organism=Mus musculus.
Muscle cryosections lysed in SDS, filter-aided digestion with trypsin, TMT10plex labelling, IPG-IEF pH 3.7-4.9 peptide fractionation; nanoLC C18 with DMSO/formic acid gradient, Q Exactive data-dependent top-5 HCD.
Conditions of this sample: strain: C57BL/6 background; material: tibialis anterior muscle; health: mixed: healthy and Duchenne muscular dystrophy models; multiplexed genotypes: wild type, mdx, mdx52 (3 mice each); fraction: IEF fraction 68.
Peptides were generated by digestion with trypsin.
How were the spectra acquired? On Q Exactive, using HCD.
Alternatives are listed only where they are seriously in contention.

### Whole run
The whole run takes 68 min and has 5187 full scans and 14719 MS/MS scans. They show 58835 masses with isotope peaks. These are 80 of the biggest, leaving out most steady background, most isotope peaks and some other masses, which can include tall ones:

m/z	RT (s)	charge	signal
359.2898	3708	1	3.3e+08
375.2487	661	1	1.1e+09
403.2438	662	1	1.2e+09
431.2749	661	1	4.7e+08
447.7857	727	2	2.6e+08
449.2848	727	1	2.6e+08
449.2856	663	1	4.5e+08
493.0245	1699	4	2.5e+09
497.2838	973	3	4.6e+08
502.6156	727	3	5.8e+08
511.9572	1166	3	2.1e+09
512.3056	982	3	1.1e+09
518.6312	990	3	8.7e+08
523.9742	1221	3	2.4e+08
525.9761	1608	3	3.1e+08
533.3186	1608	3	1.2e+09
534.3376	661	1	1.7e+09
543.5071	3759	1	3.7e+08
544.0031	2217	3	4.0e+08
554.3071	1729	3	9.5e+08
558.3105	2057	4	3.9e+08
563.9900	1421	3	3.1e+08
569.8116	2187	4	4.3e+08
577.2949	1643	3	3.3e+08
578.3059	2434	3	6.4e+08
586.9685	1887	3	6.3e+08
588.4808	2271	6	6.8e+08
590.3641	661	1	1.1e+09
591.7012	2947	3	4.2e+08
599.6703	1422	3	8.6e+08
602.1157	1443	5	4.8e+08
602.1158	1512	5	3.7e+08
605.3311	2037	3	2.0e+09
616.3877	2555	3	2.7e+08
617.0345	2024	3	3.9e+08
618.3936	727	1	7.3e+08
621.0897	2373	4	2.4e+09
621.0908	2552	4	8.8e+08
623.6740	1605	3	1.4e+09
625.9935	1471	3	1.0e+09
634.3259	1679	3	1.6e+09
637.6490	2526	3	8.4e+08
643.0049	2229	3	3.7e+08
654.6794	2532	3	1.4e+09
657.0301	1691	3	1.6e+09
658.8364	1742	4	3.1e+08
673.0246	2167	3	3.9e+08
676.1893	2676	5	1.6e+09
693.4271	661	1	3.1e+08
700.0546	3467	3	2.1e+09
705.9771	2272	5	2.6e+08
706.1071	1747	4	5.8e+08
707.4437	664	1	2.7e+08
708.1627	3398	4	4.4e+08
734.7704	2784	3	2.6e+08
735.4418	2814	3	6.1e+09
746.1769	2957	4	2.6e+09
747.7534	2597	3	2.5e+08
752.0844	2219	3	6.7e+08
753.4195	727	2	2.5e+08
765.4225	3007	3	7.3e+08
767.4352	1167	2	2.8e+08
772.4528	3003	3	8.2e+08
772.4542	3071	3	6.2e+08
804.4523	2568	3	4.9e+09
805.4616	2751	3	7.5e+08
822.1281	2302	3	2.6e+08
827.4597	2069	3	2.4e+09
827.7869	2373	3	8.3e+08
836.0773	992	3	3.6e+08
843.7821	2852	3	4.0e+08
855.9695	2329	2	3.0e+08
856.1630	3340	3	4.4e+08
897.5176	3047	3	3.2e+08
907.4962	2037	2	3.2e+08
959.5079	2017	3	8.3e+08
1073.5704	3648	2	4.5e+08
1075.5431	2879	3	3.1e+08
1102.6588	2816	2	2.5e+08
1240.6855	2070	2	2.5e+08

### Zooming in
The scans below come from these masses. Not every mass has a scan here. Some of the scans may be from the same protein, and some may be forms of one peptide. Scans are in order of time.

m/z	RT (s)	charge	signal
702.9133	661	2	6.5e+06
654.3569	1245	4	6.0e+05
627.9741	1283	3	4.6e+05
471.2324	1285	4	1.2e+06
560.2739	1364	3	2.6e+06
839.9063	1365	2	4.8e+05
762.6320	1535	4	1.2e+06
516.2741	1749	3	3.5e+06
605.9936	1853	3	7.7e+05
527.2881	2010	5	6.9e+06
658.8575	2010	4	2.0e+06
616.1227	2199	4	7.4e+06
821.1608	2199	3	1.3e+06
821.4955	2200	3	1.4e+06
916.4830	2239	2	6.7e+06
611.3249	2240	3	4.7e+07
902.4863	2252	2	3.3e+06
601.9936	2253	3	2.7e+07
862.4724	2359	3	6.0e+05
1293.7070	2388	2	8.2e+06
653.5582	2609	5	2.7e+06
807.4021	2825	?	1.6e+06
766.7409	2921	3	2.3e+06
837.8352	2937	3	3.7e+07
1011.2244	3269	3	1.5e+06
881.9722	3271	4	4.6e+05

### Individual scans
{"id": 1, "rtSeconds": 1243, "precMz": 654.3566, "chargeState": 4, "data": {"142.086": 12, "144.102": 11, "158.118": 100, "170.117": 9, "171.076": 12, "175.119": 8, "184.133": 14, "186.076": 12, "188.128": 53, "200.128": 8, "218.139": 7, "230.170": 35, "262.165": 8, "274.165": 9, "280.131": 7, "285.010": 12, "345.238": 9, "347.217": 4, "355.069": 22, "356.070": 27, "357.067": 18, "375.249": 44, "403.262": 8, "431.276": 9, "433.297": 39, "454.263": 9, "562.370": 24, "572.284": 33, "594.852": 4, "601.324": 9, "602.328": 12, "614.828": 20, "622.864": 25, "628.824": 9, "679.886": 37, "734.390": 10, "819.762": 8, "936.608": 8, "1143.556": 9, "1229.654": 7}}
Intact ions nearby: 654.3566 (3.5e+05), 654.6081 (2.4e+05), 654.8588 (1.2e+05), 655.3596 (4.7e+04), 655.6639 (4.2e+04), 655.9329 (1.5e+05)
Candidates, best first: {"(+229.16)-GERGEAGSP(+15.99)GIP(+15.99)GPK(+229.16)GEDGK(+229.16)": "doubtful, 35%"}
Source protein: Collagen alpha-1(III) chain (Col3a1, P08121), if the peptide is right
Annotation:
ion	m/z
whole tag	230.170
y2	433.297
b10 2+	572.284
y7 2+	594.852
b11 2+	628.824
y9 2+	679.886
y5	734.390
b10	1143.556

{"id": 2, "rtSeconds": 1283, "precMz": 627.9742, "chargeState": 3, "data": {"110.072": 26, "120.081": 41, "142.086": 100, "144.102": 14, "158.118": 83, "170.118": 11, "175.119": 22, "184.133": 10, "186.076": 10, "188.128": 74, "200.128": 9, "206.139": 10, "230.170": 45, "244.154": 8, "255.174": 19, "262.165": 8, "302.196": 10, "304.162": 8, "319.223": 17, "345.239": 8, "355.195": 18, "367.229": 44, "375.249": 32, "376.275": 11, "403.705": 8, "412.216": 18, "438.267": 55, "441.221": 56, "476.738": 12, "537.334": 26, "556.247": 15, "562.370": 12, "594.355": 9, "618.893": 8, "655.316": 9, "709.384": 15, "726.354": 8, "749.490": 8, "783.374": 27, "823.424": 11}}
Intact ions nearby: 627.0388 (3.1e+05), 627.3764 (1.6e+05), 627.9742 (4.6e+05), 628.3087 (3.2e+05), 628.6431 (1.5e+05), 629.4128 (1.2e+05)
Candidates, best first: {"(+229.16)-HAVGN(+0.98)NEFGAVDHER": "confident, 98%"}
Source protein: [Pyruvate dehydrogenase [acetyl-transferring]]-phosphatase 1, mitochondrial (Pdp1, Q3UV70)
Annotation:
ion	m/z
H immonium	110.072
F immonium	120.081
y1	175.119
whole tag	230.170
y2	304.162
b5 2+	355.195
b1	367.229
b6-NH3 2+	403.705
b6 2+	412.216
b2	438.267
y3	441.221
b7 2+	476.738
b3	537.334
y4	556.247
b4	594.355
y5	655.316
b5	709.384
y6	726.354
y7	783.374
b6	823.424

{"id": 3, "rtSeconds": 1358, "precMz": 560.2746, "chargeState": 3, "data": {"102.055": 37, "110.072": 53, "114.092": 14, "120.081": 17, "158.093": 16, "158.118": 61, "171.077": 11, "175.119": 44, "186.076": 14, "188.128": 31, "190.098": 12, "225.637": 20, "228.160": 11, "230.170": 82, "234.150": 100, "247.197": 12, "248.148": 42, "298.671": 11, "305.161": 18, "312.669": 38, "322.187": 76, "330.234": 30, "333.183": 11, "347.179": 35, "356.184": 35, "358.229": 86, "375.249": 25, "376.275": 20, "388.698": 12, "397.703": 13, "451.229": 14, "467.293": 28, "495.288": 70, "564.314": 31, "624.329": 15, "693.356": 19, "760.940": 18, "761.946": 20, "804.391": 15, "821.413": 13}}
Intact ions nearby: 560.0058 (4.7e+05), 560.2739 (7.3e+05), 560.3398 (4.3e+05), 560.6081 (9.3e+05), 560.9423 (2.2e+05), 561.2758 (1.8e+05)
Candidates, best first: {"(+229.16)-QHESM(+15.99)QELEFR": "confident, 99%"}
Source protein: Serine/threonine-protein kinase TAO1 (Taok1, Q5F2E8)
Annotation:
ion	m/z
E immonium	102.055
H immonium	110.072
F immonium	120.081
y1-NH3	158.093
y1	175.119
whole tag	230.170
b2 2+	248.148
y2-NH3	305.161
b3 2+	312.669
y2	322.187
a1	330.234
y5 2+	347.179
b4 2+	356.184
b1	358.229
y3	451.229
a2	467.293
b2	495.288
y4	564.314
b3	624.329
y5	693.356
y6-NH3	804.391
y6	821.413

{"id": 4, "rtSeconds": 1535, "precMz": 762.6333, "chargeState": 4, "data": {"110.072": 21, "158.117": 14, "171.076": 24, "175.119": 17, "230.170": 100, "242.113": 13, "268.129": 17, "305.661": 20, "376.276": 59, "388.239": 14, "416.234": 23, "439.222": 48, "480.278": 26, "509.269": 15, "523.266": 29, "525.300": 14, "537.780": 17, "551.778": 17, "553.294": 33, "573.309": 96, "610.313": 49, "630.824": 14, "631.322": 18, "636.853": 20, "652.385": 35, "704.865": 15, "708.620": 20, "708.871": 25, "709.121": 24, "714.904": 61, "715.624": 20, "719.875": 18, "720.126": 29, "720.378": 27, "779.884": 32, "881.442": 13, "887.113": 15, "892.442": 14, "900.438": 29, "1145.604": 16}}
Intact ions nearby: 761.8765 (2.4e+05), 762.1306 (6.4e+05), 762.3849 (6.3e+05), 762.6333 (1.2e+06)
Candidates, best first: {"(+229.16)-GEHGPP(+15.99)GPAGFP(+15.99)GAP(+15.99)GQNGEP(+15.99)GAK(+229.16)GER": "doubtful, 35%"}
Source protein: Collagen alpha-1(III) chain (Col3a1, P08121), if the peptide is right
Annotation:
ion	m/z
H immonium	110.072
y1	175.119
whole tag	230.170
P(+15.99)GA internal	242.113
GPP(+15.99) internal	268.129
b4 2+	305.661
a2	388.239
b2	416.234
b7 2+	439.222
y7 2+	480.278
b9 2+	523.266
a3	525.300
b10 2+	551.778
b3	553.294
y9 2+	573.309
b4	610.313
y9	1145.604

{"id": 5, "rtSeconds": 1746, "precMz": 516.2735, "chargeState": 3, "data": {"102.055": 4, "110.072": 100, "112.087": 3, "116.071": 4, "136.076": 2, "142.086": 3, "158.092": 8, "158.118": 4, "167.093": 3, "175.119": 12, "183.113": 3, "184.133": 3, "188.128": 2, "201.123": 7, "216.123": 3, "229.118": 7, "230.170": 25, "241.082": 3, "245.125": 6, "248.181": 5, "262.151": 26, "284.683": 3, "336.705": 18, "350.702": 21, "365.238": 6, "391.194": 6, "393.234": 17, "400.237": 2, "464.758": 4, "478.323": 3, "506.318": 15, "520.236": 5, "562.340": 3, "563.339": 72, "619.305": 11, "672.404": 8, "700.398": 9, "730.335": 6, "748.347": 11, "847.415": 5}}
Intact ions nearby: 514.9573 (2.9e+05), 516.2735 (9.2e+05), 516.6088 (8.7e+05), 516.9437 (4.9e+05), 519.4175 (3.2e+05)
Candidates, best first: {"(+229.16)-YLGHVEVEESR": "confident, 99%"}
Source protein: Numb-like protein (Numbl, O08919)
Annotation:
ion	m/z
E immonium	102.055
H immonium	110.072
R-NH3 immonium	112.087
Y immonium	136.076
y1-NH3	158.092
y1	175.119
VE-CO internal	201.123
VE internal	229.118
whole tag	230.170
y2-NH3	245.125
y2	262.151
b4 2+	350.702
a1	365.238
y3	391.194
b1	393.234
b5 2+	400.237
b6 2+	464.758
a2	478.323
b2	506.318
y4	520.236
b3	563.339
y5	619.305
a4	672.404
b4	700.398
y6-H2O	730.335
y6	748.347
y7	847.415

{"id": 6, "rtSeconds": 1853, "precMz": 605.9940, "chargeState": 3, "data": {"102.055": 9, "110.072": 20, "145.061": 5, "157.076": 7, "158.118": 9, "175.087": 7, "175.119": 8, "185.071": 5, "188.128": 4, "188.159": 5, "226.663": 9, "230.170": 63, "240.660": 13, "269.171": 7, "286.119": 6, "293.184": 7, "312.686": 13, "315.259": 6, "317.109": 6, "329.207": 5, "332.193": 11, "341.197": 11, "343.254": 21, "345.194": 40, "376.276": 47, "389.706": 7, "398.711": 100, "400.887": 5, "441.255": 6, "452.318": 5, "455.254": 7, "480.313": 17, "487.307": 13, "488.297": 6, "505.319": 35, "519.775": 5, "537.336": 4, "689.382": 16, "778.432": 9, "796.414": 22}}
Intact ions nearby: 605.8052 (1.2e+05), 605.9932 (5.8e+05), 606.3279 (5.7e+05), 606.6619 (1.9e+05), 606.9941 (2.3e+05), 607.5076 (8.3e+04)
Candidates, best first: {"(+229.16)-LHGSGDLEAW(+15.99)EK(+229.16)": "leaning, 75%"}
Source protein: Cytosol aminopeptidase (Lap3, Q9CPY7), if the peptide is right
Annotation:
ion	m/z
E immonium	102.055
H immonium	110.072
GS internal	145.061
whole tag	230.170
b2 2+	240.660
b3 2+	269.171
b4 2+	312.686
a1	315.259
GSGD internal	317.109
b5-H2O 2+	332.193
b5 2+	341.197
b1	343.254
y3-H2O 2+	345.194
y1	376.276
b6-H2O 2+	389.706
b6 2+	398.711
a2	452.318
b7 2+	455.254
b2	480.313
y2-H2O	487.307
y2-NH3	488.297
y2	505.319
b8 2+	519.775
b3	537.336
y3-H2O	689.382
y4	778.432
b6	796.414

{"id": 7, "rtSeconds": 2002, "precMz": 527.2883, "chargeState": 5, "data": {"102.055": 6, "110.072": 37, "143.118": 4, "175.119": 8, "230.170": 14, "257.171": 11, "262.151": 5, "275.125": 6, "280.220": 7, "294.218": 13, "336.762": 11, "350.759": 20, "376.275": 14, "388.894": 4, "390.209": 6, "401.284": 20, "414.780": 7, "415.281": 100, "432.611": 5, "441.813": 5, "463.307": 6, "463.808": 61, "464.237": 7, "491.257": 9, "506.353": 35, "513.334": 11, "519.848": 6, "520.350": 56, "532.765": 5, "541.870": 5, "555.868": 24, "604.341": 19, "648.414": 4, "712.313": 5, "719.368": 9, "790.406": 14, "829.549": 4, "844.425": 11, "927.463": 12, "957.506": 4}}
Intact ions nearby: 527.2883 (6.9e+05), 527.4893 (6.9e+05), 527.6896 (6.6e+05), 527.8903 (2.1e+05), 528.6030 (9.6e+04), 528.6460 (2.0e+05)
Candidates, best first: {"(+229.16)-K(+229.16)LEPLAVDEDHHADLTQSR": "confident, 99%"}
Source protein: Deoxyhypusine synthase (Dhps, Q3TXU5)
Annotation:
ion	m/z
E immonium	102.055
H immonium	110.072
y1	175.119
whole tag	230.170
y2	262.151
HH internal	275.125
b1 2+	294.218
b2 2+	350.759
y3	390.209
b3 2+	415.281
b4 2+	463.808
y8 2+	464.237
y4	491.257
b5 2+	520.350
y9 2+	532.765
b6 2+	555.868
y5	604.341
y12 2+	712.313
y6	719.368
y7	790.406
b3	829.549
y8	927.463

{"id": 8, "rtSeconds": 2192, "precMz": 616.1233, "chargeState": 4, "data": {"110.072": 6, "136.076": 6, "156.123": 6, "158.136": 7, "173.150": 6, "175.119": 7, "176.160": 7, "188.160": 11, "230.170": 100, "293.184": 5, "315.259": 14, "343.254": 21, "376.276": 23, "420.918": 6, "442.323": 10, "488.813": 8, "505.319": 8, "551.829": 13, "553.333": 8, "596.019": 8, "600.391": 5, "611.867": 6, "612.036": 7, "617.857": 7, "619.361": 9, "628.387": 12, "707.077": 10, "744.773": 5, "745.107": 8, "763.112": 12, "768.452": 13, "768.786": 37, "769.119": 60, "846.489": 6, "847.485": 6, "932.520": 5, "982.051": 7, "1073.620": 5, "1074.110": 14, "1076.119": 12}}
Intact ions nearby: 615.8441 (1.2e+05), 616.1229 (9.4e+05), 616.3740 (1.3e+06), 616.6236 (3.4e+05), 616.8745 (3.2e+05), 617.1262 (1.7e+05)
Candidates, best first: {"(+229.16)-LVGEIK(+229.16)EEEK(+229.16)NEK(+229.16)": "confident, 99%"}
Source protein: Protein SGT1 homolog (Sugt1, Q9CX34)
Annotation:
ion	m/z
whole tag	230.170
a1	315.259
b1	343.254
y1	376.276
b2	442.323
y4 2+	488.813
y2	505.319
y5 2+	553.333
a4	600.391
precursor-NH3 4+	611.867
y9 3+	612.036
y6 2+	617.857
y3	619.361
b4	628.387
y12 3+	707.077

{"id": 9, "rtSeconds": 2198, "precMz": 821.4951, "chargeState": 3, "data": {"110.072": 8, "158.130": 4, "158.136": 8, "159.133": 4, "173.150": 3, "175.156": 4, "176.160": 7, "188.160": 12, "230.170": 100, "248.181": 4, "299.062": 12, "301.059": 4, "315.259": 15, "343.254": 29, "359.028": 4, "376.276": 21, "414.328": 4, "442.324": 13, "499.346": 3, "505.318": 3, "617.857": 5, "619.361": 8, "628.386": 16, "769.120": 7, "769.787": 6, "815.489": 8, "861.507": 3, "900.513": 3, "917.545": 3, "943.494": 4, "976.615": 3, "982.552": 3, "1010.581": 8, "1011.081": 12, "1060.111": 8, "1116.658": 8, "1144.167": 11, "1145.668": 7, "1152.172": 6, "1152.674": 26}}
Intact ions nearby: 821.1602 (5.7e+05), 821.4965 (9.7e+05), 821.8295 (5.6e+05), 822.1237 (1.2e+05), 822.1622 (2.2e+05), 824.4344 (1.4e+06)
Candidates, best first: {"(+229.16)-LVGEIK(+229.16)EEEK(+229.16)NEK(+229.16) isolated at M+1": "confident, 99%"}
Source protein: Protein SGT1 homolog (Sugt1, Q9CX34)
Annotation:
ion	m/z
whole tag	230.170
a1	315.259
b1	343.254
y1	376.276
a2	414.328
b2	442.324
b3	499.346
y2	505.318
y6 2+	617.857
y3	619.361
b4	628.386
precursor-NH3 3+	815.489
y9 2+	917.545
y4	976.615
y11 2+	1010.581
y11 2+ 13C	1011.081
y12 2+	1060.111

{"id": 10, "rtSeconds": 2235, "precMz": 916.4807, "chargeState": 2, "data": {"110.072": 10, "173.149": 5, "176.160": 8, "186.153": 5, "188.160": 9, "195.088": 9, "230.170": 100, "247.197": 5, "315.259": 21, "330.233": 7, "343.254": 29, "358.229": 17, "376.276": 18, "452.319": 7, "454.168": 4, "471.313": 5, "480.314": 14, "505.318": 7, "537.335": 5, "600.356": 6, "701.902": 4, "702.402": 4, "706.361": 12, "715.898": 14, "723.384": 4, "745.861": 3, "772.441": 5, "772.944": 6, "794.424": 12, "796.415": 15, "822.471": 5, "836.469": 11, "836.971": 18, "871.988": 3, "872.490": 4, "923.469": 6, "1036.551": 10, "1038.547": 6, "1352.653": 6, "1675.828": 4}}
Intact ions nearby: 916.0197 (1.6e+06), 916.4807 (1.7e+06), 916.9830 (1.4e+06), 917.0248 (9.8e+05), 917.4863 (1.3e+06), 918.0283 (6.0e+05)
Candidates, best first: {"(+229.16)-LHGSGDLEAW(+31.99)EK(+229.16)": "fairly confident, 90%"}
Source protein: Cytosol aminopeptidase (Lap3, Q9CPY7)
Annotation:
ion	m/z
H immonium	110.072
HG internal	195.088
whole tag	230.170
a1	315.259
b1	343.254
y1	376.276
a2	452.319
b2	480.314
y2	505.318
b3	537.335
y3-NH3	706.361
y3	723.384
y4	794.424
b6	796.415
y5	923.469
y6	1036.551
b8	1038.547
y10	1352.653

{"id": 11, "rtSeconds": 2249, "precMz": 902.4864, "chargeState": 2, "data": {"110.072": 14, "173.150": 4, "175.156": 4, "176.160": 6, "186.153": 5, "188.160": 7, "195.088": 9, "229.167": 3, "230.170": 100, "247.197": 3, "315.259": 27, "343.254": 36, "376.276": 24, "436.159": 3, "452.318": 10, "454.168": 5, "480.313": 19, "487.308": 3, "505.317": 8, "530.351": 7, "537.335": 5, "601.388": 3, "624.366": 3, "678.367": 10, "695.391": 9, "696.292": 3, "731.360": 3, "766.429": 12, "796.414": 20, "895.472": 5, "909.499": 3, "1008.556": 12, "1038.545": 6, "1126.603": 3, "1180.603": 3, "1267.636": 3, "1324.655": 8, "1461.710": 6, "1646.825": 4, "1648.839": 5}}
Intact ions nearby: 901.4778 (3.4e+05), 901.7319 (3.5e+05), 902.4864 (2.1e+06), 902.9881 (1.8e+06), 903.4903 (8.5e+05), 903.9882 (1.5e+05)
Relative to scan 10, the neutral mass is about 27.99 Da lighter. The peaks in common include scan 10's b1, b2, b3, b6, b8, y1 and y2. Moved by the same mass: that scan's y3 to 695.391, y4 to 766.429, y5 to 895.472, y6 to 1008.556, y10 to 1324.655.
Candidates, best first: {"(+229.16)-LHGSGDLEAW(+3.99)EK(+229.16)": "fairly confident, 90%"}
Source protein: Cytosol aminopeptidase (Lap3, Q9CPY7)
Annotation:
ion	m/z
H immonium	110.072
HG internal	195.088
whole tag	230.170
a1	315.259
b1	343.254
y1	376.276
a2	452.318
b2	480.313
y2-H2O	487.308
y2	505.317
b3	537.335
b4	624.366
y3-NH3	678.367
y3	695.391
y11 2+	731.360
y4	766.429
b6	796.414
y5	895.472
b7	909.499
y6	1008.556
b8	1038.545
y8	1180.603
y9	1267.636
y10	1324.655
y11	1461.710

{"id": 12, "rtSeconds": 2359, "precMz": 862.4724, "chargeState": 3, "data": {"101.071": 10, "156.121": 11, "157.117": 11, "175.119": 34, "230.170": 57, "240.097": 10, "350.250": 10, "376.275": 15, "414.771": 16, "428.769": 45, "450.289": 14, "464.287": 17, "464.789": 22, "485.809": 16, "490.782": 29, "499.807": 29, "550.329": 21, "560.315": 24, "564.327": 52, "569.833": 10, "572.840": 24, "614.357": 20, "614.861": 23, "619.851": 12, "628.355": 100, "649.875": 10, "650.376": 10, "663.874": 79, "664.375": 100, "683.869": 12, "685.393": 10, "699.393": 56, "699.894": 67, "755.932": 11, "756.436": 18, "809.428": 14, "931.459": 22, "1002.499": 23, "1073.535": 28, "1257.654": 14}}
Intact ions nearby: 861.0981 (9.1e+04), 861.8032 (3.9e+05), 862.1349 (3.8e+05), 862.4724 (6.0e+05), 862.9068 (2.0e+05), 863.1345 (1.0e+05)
Candidates, best first: {"(+229.16)-AK(+229.16)AEAAEQAALAANQESNIAR": "fairly confident, 90%"}
Source protein: Junctophilin-2 (Jph2, Q9ET78)
Annotation:
ion	m/z
Q immonium	101.071
y1	175.119
whole tag	230.170
y5	560.315
y8	931.459
y9	1002.499
y10	1073.535
y12	1257.654

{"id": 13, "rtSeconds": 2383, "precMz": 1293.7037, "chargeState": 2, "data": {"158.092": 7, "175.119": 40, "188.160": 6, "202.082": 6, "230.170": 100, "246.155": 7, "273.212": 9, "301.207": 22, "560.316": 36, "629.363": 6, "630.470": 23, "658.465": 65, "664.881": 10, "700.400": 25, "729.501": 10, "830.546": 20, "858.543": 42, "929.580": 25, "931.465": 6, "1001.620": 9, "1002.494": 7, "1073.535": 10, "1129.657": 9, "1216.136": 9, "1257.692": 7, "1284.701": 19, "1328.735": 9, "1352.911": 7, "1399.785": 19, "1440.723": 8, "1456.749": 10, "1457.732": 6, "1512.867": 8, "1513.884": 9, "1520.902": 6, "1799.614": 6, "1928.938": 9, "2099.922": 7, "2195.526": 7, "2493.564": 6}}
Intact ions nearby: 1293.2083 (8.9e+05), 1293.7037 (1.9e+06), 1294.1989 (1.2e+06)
Candidates, best first: {"(+229.16)-AK(+229.16)AEAAEQAALAANQESNIAR isolated at M+1": "confident, 99%"}
Source protein: Junctophilin-2 (Jph2, Q9ET78)
Annotation:
ion	m/z
y1-NH3	158.092
y1	175.119
SN internal	202.082
whole tag	230.170
y2	246.155
a1	273.212
b1	301.207
y5	560.316
a2	630.470
b2	658.465
b10 2+	700.400
b3	729.501
a4	830.546
b4	858.543
b5	929.580
y8	931.465
y9	1002.494
y10	1073.535
b7	1129.657
precursor-NH3 2+	1284.701
b10	1399.785
y14	1456.749
b11	1512.867

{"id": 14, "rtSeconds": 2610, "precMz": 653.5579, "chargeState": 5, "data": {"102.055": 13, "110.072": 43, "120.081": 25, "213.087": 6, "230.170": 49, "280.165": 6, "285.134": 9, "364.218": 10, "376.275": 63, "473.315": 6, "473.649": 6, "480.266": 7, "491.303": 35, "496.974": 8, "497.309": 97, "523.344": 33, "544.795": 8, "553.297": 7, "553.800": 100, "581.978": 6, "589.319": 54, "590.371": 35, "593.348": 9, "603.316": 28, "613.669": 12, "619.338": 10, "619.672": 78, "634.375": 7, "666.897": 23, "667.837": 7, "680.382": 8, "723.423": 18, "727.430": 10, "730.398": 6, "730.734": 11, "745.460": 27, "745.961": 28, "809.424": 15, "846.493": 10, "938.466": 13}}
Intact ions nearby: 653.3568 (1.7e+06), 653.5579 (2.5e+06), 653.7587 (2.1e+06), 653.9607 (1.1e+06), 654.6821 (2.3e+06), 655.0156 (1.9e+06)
Candidates, best first: {"(+229.16)-WK(+229.16)K(+229.16)PFDPENTEEAEFHVDK(+229.16) isolated at M+1": "fairly confident, 90%"}
Source protein: Alpha-1-antitrypsin 1-2 (Serpina1b, P22599)
Annotation:
ion	m/z
E immonium	102.055
H immonium	110.072
F immonium	120.081
whole tag	230.170
y4 2+	364.218
y1	376.275
y2	491.303
b6 3+	497.309
y3	590.371
y4	727.430
b12 3+	730.398
b12 3+ 13C	730.734
b6 2+	745.460
b6 2+ 13C	745.961

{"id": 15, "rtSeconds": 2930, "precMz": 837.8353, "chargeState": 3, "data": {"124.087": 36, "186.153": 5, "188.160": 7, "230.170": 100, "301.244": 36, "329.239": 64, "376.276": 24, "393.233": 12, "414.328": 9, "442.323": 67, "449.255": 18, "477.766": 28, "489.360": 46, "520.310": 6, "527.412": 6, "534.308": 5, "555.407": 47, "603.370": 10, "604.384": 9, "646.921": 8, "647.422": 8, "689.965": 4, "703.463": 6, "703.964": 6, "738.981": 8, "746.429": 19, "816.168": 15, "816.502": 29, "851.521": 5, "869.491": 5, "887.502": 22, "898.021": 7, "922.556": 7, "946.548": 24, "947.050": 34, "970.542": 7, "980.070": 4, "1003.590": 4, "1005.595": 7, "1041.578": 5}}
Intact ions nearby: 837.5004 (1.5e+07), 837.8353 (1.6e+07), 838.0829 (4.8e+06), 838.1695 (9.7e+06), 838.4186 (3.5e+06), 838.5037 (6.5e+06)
Candidates, best first: {"(+229.16)-VILPPGK(+229.16)ELAM(+15.99)PGEDLK(+229.16) isolated at M+1": "confident, 99%"}
Source protein: Elongation factor Tu, mitochondrial (Tufm, Q8BFR5)
Annotation:
ion	m/z
whole tag	230.170
a1	301.244
b1	329.239
y1	376.276
a2	414.328
b2	442.323
y2	489.360
a3	527.412
b3	555.407
y3	604.384
b8 2+	646.921
b8 2+ 13C	647.422
b9 2+	703.463
b9 2+ 13C	703.964
b10 2+	738.981
precursor-CH4SO 3+	816.168
precursor-CH4SO 3+ 13C	816.502
PPGK(+229.16)EL internal	851.521
y6-H2O	869.491
y6	887.502
y7-CH4SO	970.542
y8-CH4SO	1041.578

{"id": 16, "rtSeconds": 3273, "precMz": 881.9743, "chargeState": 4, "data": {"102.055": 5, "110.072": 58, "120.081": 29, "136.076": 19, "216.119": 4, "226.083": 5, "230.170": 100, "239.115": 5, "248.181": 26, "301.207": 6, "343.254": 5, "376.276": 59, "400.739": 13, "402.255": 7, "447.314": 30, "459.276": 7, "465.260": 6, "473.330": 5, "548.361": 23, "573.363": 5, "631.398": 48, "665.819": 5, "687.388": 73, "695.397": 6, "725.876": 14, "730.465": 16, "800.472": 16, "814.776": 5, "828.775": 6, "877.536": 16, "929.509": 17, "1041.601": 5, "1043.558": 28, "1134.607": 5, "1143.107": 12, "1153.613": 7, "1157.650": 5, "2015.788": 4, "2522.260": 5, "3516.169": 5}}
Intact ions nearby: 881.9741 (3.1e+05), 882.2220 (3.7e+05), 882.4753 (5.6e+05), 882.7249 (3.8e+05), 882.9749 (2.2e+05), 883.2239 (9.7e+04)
Candidates, best first: {"(+229.16)-ATGIDLENIVYYK(+229.16)DETHYFVM(+15.99)TAK(+229.16)": "fairly confident, 90%"}
Source protein: [F-actin]-monooxygenase MICAL1 (Mical1, Q8VDP3)
Annotation:
ion	m/z
E immonium	102.055
H immonium	110.072
F immonium	120.081
Y immonium	136.076
whole tag	230.170
TH internal	239.115
b1	301.207
y1	376.276
b2	402.255
y2	447.314
b3	459.276
y3	548.361
y4-CH4SO	631.398
b5	687.388
y4	695.397
y5-CH4SO	730.465
b6	800.472
y6-CH4SO	877.536
b7	929.509
b8	1043.558

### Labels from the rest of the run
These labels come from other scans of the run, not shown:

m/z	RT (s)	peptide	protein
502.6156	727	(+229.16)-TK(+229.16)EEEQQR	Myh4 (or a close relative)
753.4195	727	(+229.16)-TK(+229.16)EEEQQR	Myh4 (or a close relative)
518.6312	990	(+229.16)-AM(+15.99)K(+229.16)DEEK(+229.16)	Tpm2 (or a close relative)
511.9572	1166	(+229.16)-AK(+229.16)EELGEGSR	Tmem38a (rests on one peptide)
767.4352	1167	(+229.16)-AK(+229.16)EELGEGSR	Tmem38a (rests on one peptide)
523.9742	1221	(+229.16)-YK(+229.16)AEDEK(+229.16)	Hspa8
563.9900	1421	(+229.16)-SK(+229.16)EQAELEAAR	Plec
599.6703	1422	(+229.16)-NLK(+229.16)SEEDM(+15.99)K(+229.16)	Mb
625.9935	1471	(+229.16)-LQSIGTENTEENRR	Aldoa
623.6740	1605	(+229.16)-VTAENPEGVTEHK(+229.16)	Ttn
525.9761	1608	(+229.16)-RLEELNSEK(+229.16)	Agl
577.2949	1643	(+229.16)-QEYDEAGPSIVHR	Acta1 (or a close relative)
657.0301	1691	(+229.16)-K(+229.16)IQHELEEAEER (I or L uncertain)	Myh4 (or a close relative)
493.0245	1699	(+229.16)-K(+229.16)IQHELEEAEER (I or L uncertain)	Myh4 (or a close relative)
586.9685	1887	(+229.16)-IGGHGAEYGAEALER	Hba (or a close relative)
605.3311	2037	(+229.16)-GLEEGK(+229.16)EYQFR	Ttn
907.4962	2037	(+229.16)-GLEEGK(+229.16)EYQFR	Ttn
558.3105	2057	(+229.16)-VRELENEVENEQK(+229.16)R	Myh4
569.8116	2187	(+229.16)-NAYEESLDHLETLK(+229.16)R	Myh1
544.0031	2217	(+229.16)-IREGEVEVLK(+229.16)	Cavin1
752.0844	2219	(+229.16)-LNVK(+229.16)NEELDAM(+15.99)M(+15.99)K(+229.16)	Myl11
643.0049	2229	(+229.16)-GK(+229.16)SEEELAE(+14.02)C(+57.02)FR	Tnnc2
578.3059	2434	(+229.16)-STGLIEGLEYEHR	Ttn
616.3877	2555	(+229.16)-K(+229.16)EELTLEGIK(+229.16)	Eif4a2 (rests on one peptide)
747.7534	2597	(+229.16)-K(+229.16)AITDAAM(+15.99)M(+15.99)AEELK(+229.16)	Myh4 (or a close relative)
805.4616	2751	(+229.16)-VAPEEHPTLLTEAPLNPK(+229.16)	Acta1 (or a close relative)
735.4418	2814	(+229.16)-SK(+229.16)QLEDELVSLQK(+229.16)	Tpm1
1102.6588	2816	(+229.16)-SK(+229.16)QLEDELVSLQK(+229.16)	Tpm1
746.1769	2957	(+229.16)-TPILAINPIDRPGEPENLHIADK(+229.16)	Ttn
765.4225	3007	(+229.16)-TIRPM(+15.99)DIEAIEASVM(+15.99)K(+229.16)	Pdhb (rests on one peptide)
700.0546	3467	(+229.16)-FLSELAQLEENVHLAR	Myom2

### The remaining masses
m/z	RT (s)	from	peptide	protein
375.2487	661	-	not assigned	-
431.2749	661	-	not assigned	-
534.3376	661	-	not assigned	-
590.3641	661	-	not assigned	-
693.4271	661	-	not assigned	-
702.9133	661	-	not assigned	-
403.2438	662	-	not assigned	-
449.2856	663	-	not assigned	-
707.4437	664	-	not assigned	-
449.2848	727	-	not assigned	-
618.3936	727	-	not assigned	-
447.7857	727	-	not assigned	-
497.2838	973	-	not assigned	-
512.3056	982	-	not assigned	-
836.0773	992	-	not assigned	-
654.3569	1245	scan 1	(+229.16)-GERGEAGSP(+15.99)GIP(+15.99)GPK(+229.16)GEDGK(+229.16) (only a guess)	Col3a1, if the peptide is right
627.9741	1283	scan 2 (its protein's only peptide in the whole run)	(+229.16)-HAVGN(+0.98)NEFGAVDHER	Pdp1 (rests on one peptide)
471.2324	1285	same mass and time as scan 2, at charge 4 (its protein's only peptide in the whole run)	(+229.16)-HAVGN(+0.98)NEFGAVDHER	Pdp1 (rests on one peptide)
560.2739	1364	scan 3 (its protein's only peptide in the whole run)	(+229.16)-QHESM(+15.99)QELEFR	Taok1 (rests on one peptide)
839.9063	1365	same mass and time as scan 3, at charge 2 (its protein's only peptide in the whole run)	(+229.16)-QHESM(+15.99)QELEFR	Taok1 (rests on one peptide)
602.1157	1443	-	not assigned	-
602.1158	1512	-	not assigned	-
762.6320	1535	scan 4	(+229.16)-GEHGPP(+15.99)GPAGFP(+15.99)GAP(+15.99)GQNGEP(+15.99)GAK(+229.16)GER (only a guess)	Col3a1, if the peptide is right
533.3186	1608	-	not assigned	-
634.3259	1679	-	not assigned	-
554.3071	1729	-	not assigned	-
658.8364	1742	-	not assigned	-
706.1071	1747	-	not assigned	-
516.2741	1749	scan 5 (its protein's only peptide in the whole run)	(+229.16)-YLGHVEVEESR	Numbl (rests on one peptide)
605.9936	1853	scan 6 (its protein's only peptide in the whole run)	(+229.16)-LHGSGDLEAW(+15.99)EK(+229.16) (uncertain)	Lap3, if the peptide is right (rests on one peptide)
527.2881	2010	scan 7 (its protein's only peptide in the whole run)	(+229.16)-K(+229.16)LEPLAVDEDHHADLTQSR	Dhps (rests on one peptide)
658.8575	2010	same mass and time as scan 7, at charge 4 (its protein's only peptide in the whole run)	(+229.16)-K(+229.16)LEPLAVDEDHHADLTQSR	Dhps (rests on one peptide)
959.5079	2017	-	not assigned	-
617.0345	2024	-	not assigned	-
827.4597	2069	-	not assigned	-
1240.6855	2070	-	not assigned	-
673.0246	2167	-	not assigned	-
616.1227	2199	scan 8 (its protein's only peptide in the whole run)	(+229.16)-LVGEIK(+229.16)EEEK(+229.16)NEK(+229.16)	Sugt1 (rests on one peptide)
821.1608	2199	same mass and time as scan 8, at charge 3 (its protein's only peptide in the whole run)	(+229.16)-LVGEIK(+229.16)EEEK(+229.16)NEK(+229.16)	Sugt1 (rests on one peptide)
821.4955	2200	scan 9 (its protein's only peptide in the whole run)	(+229.16)-LVGEIK(+229.16)EEEK(+229.16)NEK(+229.16) isolated at M+1	Sugt1 (rests on one peptide)
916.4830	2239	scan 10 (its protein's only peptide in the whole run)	(+229.16)-LHGSGDLEAW(+31.99)EK(+229.16)	Lap3 (rests on one peptide)
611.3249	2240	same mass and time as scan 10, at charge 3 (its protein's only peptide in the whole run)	(+229.16)-LHGSGDLEAW(+31.99)EK(+229.16)	Lap3 (rests on one peptide)
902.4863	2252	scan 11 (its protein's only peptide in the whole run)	(+229.16)-LHGSGDLEAW(+3.99)EK(+229.16)	Lap3 (rests on one peptide)
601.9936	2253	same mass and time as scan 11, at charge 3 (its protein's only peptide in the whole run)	(+229.16)-LHGSGDLEAW(+3.99)EK(+229.16)	Lap3 (rests on one peptide)
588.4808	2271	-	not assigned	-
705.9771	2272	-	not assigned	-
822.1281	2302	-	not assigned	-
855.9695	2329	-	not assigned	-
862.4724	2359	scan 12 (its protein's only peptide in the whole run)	(+229.16)-AK(+229.16)AEAAEQAALAANQESNIAR	Jph2 (rests on one peptide)
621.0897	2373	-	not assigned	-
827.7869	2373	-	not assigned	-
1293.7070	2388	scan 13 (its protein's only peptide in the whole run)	(+229.16)-AK(+229.16)AEAAEQAALAANQESNIAR isolated at M+1	Jph2 (rests on one peptide)
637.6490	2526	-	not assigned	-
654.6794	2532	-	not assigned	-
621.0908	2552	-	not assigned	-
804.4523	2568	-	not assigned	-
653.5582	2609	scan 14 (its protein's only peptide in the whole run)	(+229.16)-WK(+229.16)K(+229.16)PFDPENTEEAEFHVDK(+229.16) isolated at M+1	Serpina1b (rests on one peptide)
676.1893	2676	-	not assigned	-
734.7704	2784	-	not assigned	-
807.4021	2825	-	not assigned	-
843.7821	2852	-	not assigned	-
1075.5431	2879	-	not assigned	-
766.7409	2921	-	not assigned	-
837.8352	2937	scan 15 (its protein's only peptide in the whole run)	(+229.16)-VILPPGK(+229.16)ELAM(+15.99)PGEDLK(+229.16) isolated at M+1	Tufm (rests on one peptide)
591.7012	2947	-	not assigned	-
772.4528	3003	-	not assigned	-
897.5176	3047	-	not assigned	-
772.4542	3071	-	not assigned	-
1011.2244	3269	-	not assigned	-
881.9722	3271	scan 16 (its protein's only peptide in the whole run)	(+229.16)-ATGIDLENIVYYK(+229.16)DETHYFVM(+15.99)TAK(+229.16)	Mical1 (rests on one peptide)
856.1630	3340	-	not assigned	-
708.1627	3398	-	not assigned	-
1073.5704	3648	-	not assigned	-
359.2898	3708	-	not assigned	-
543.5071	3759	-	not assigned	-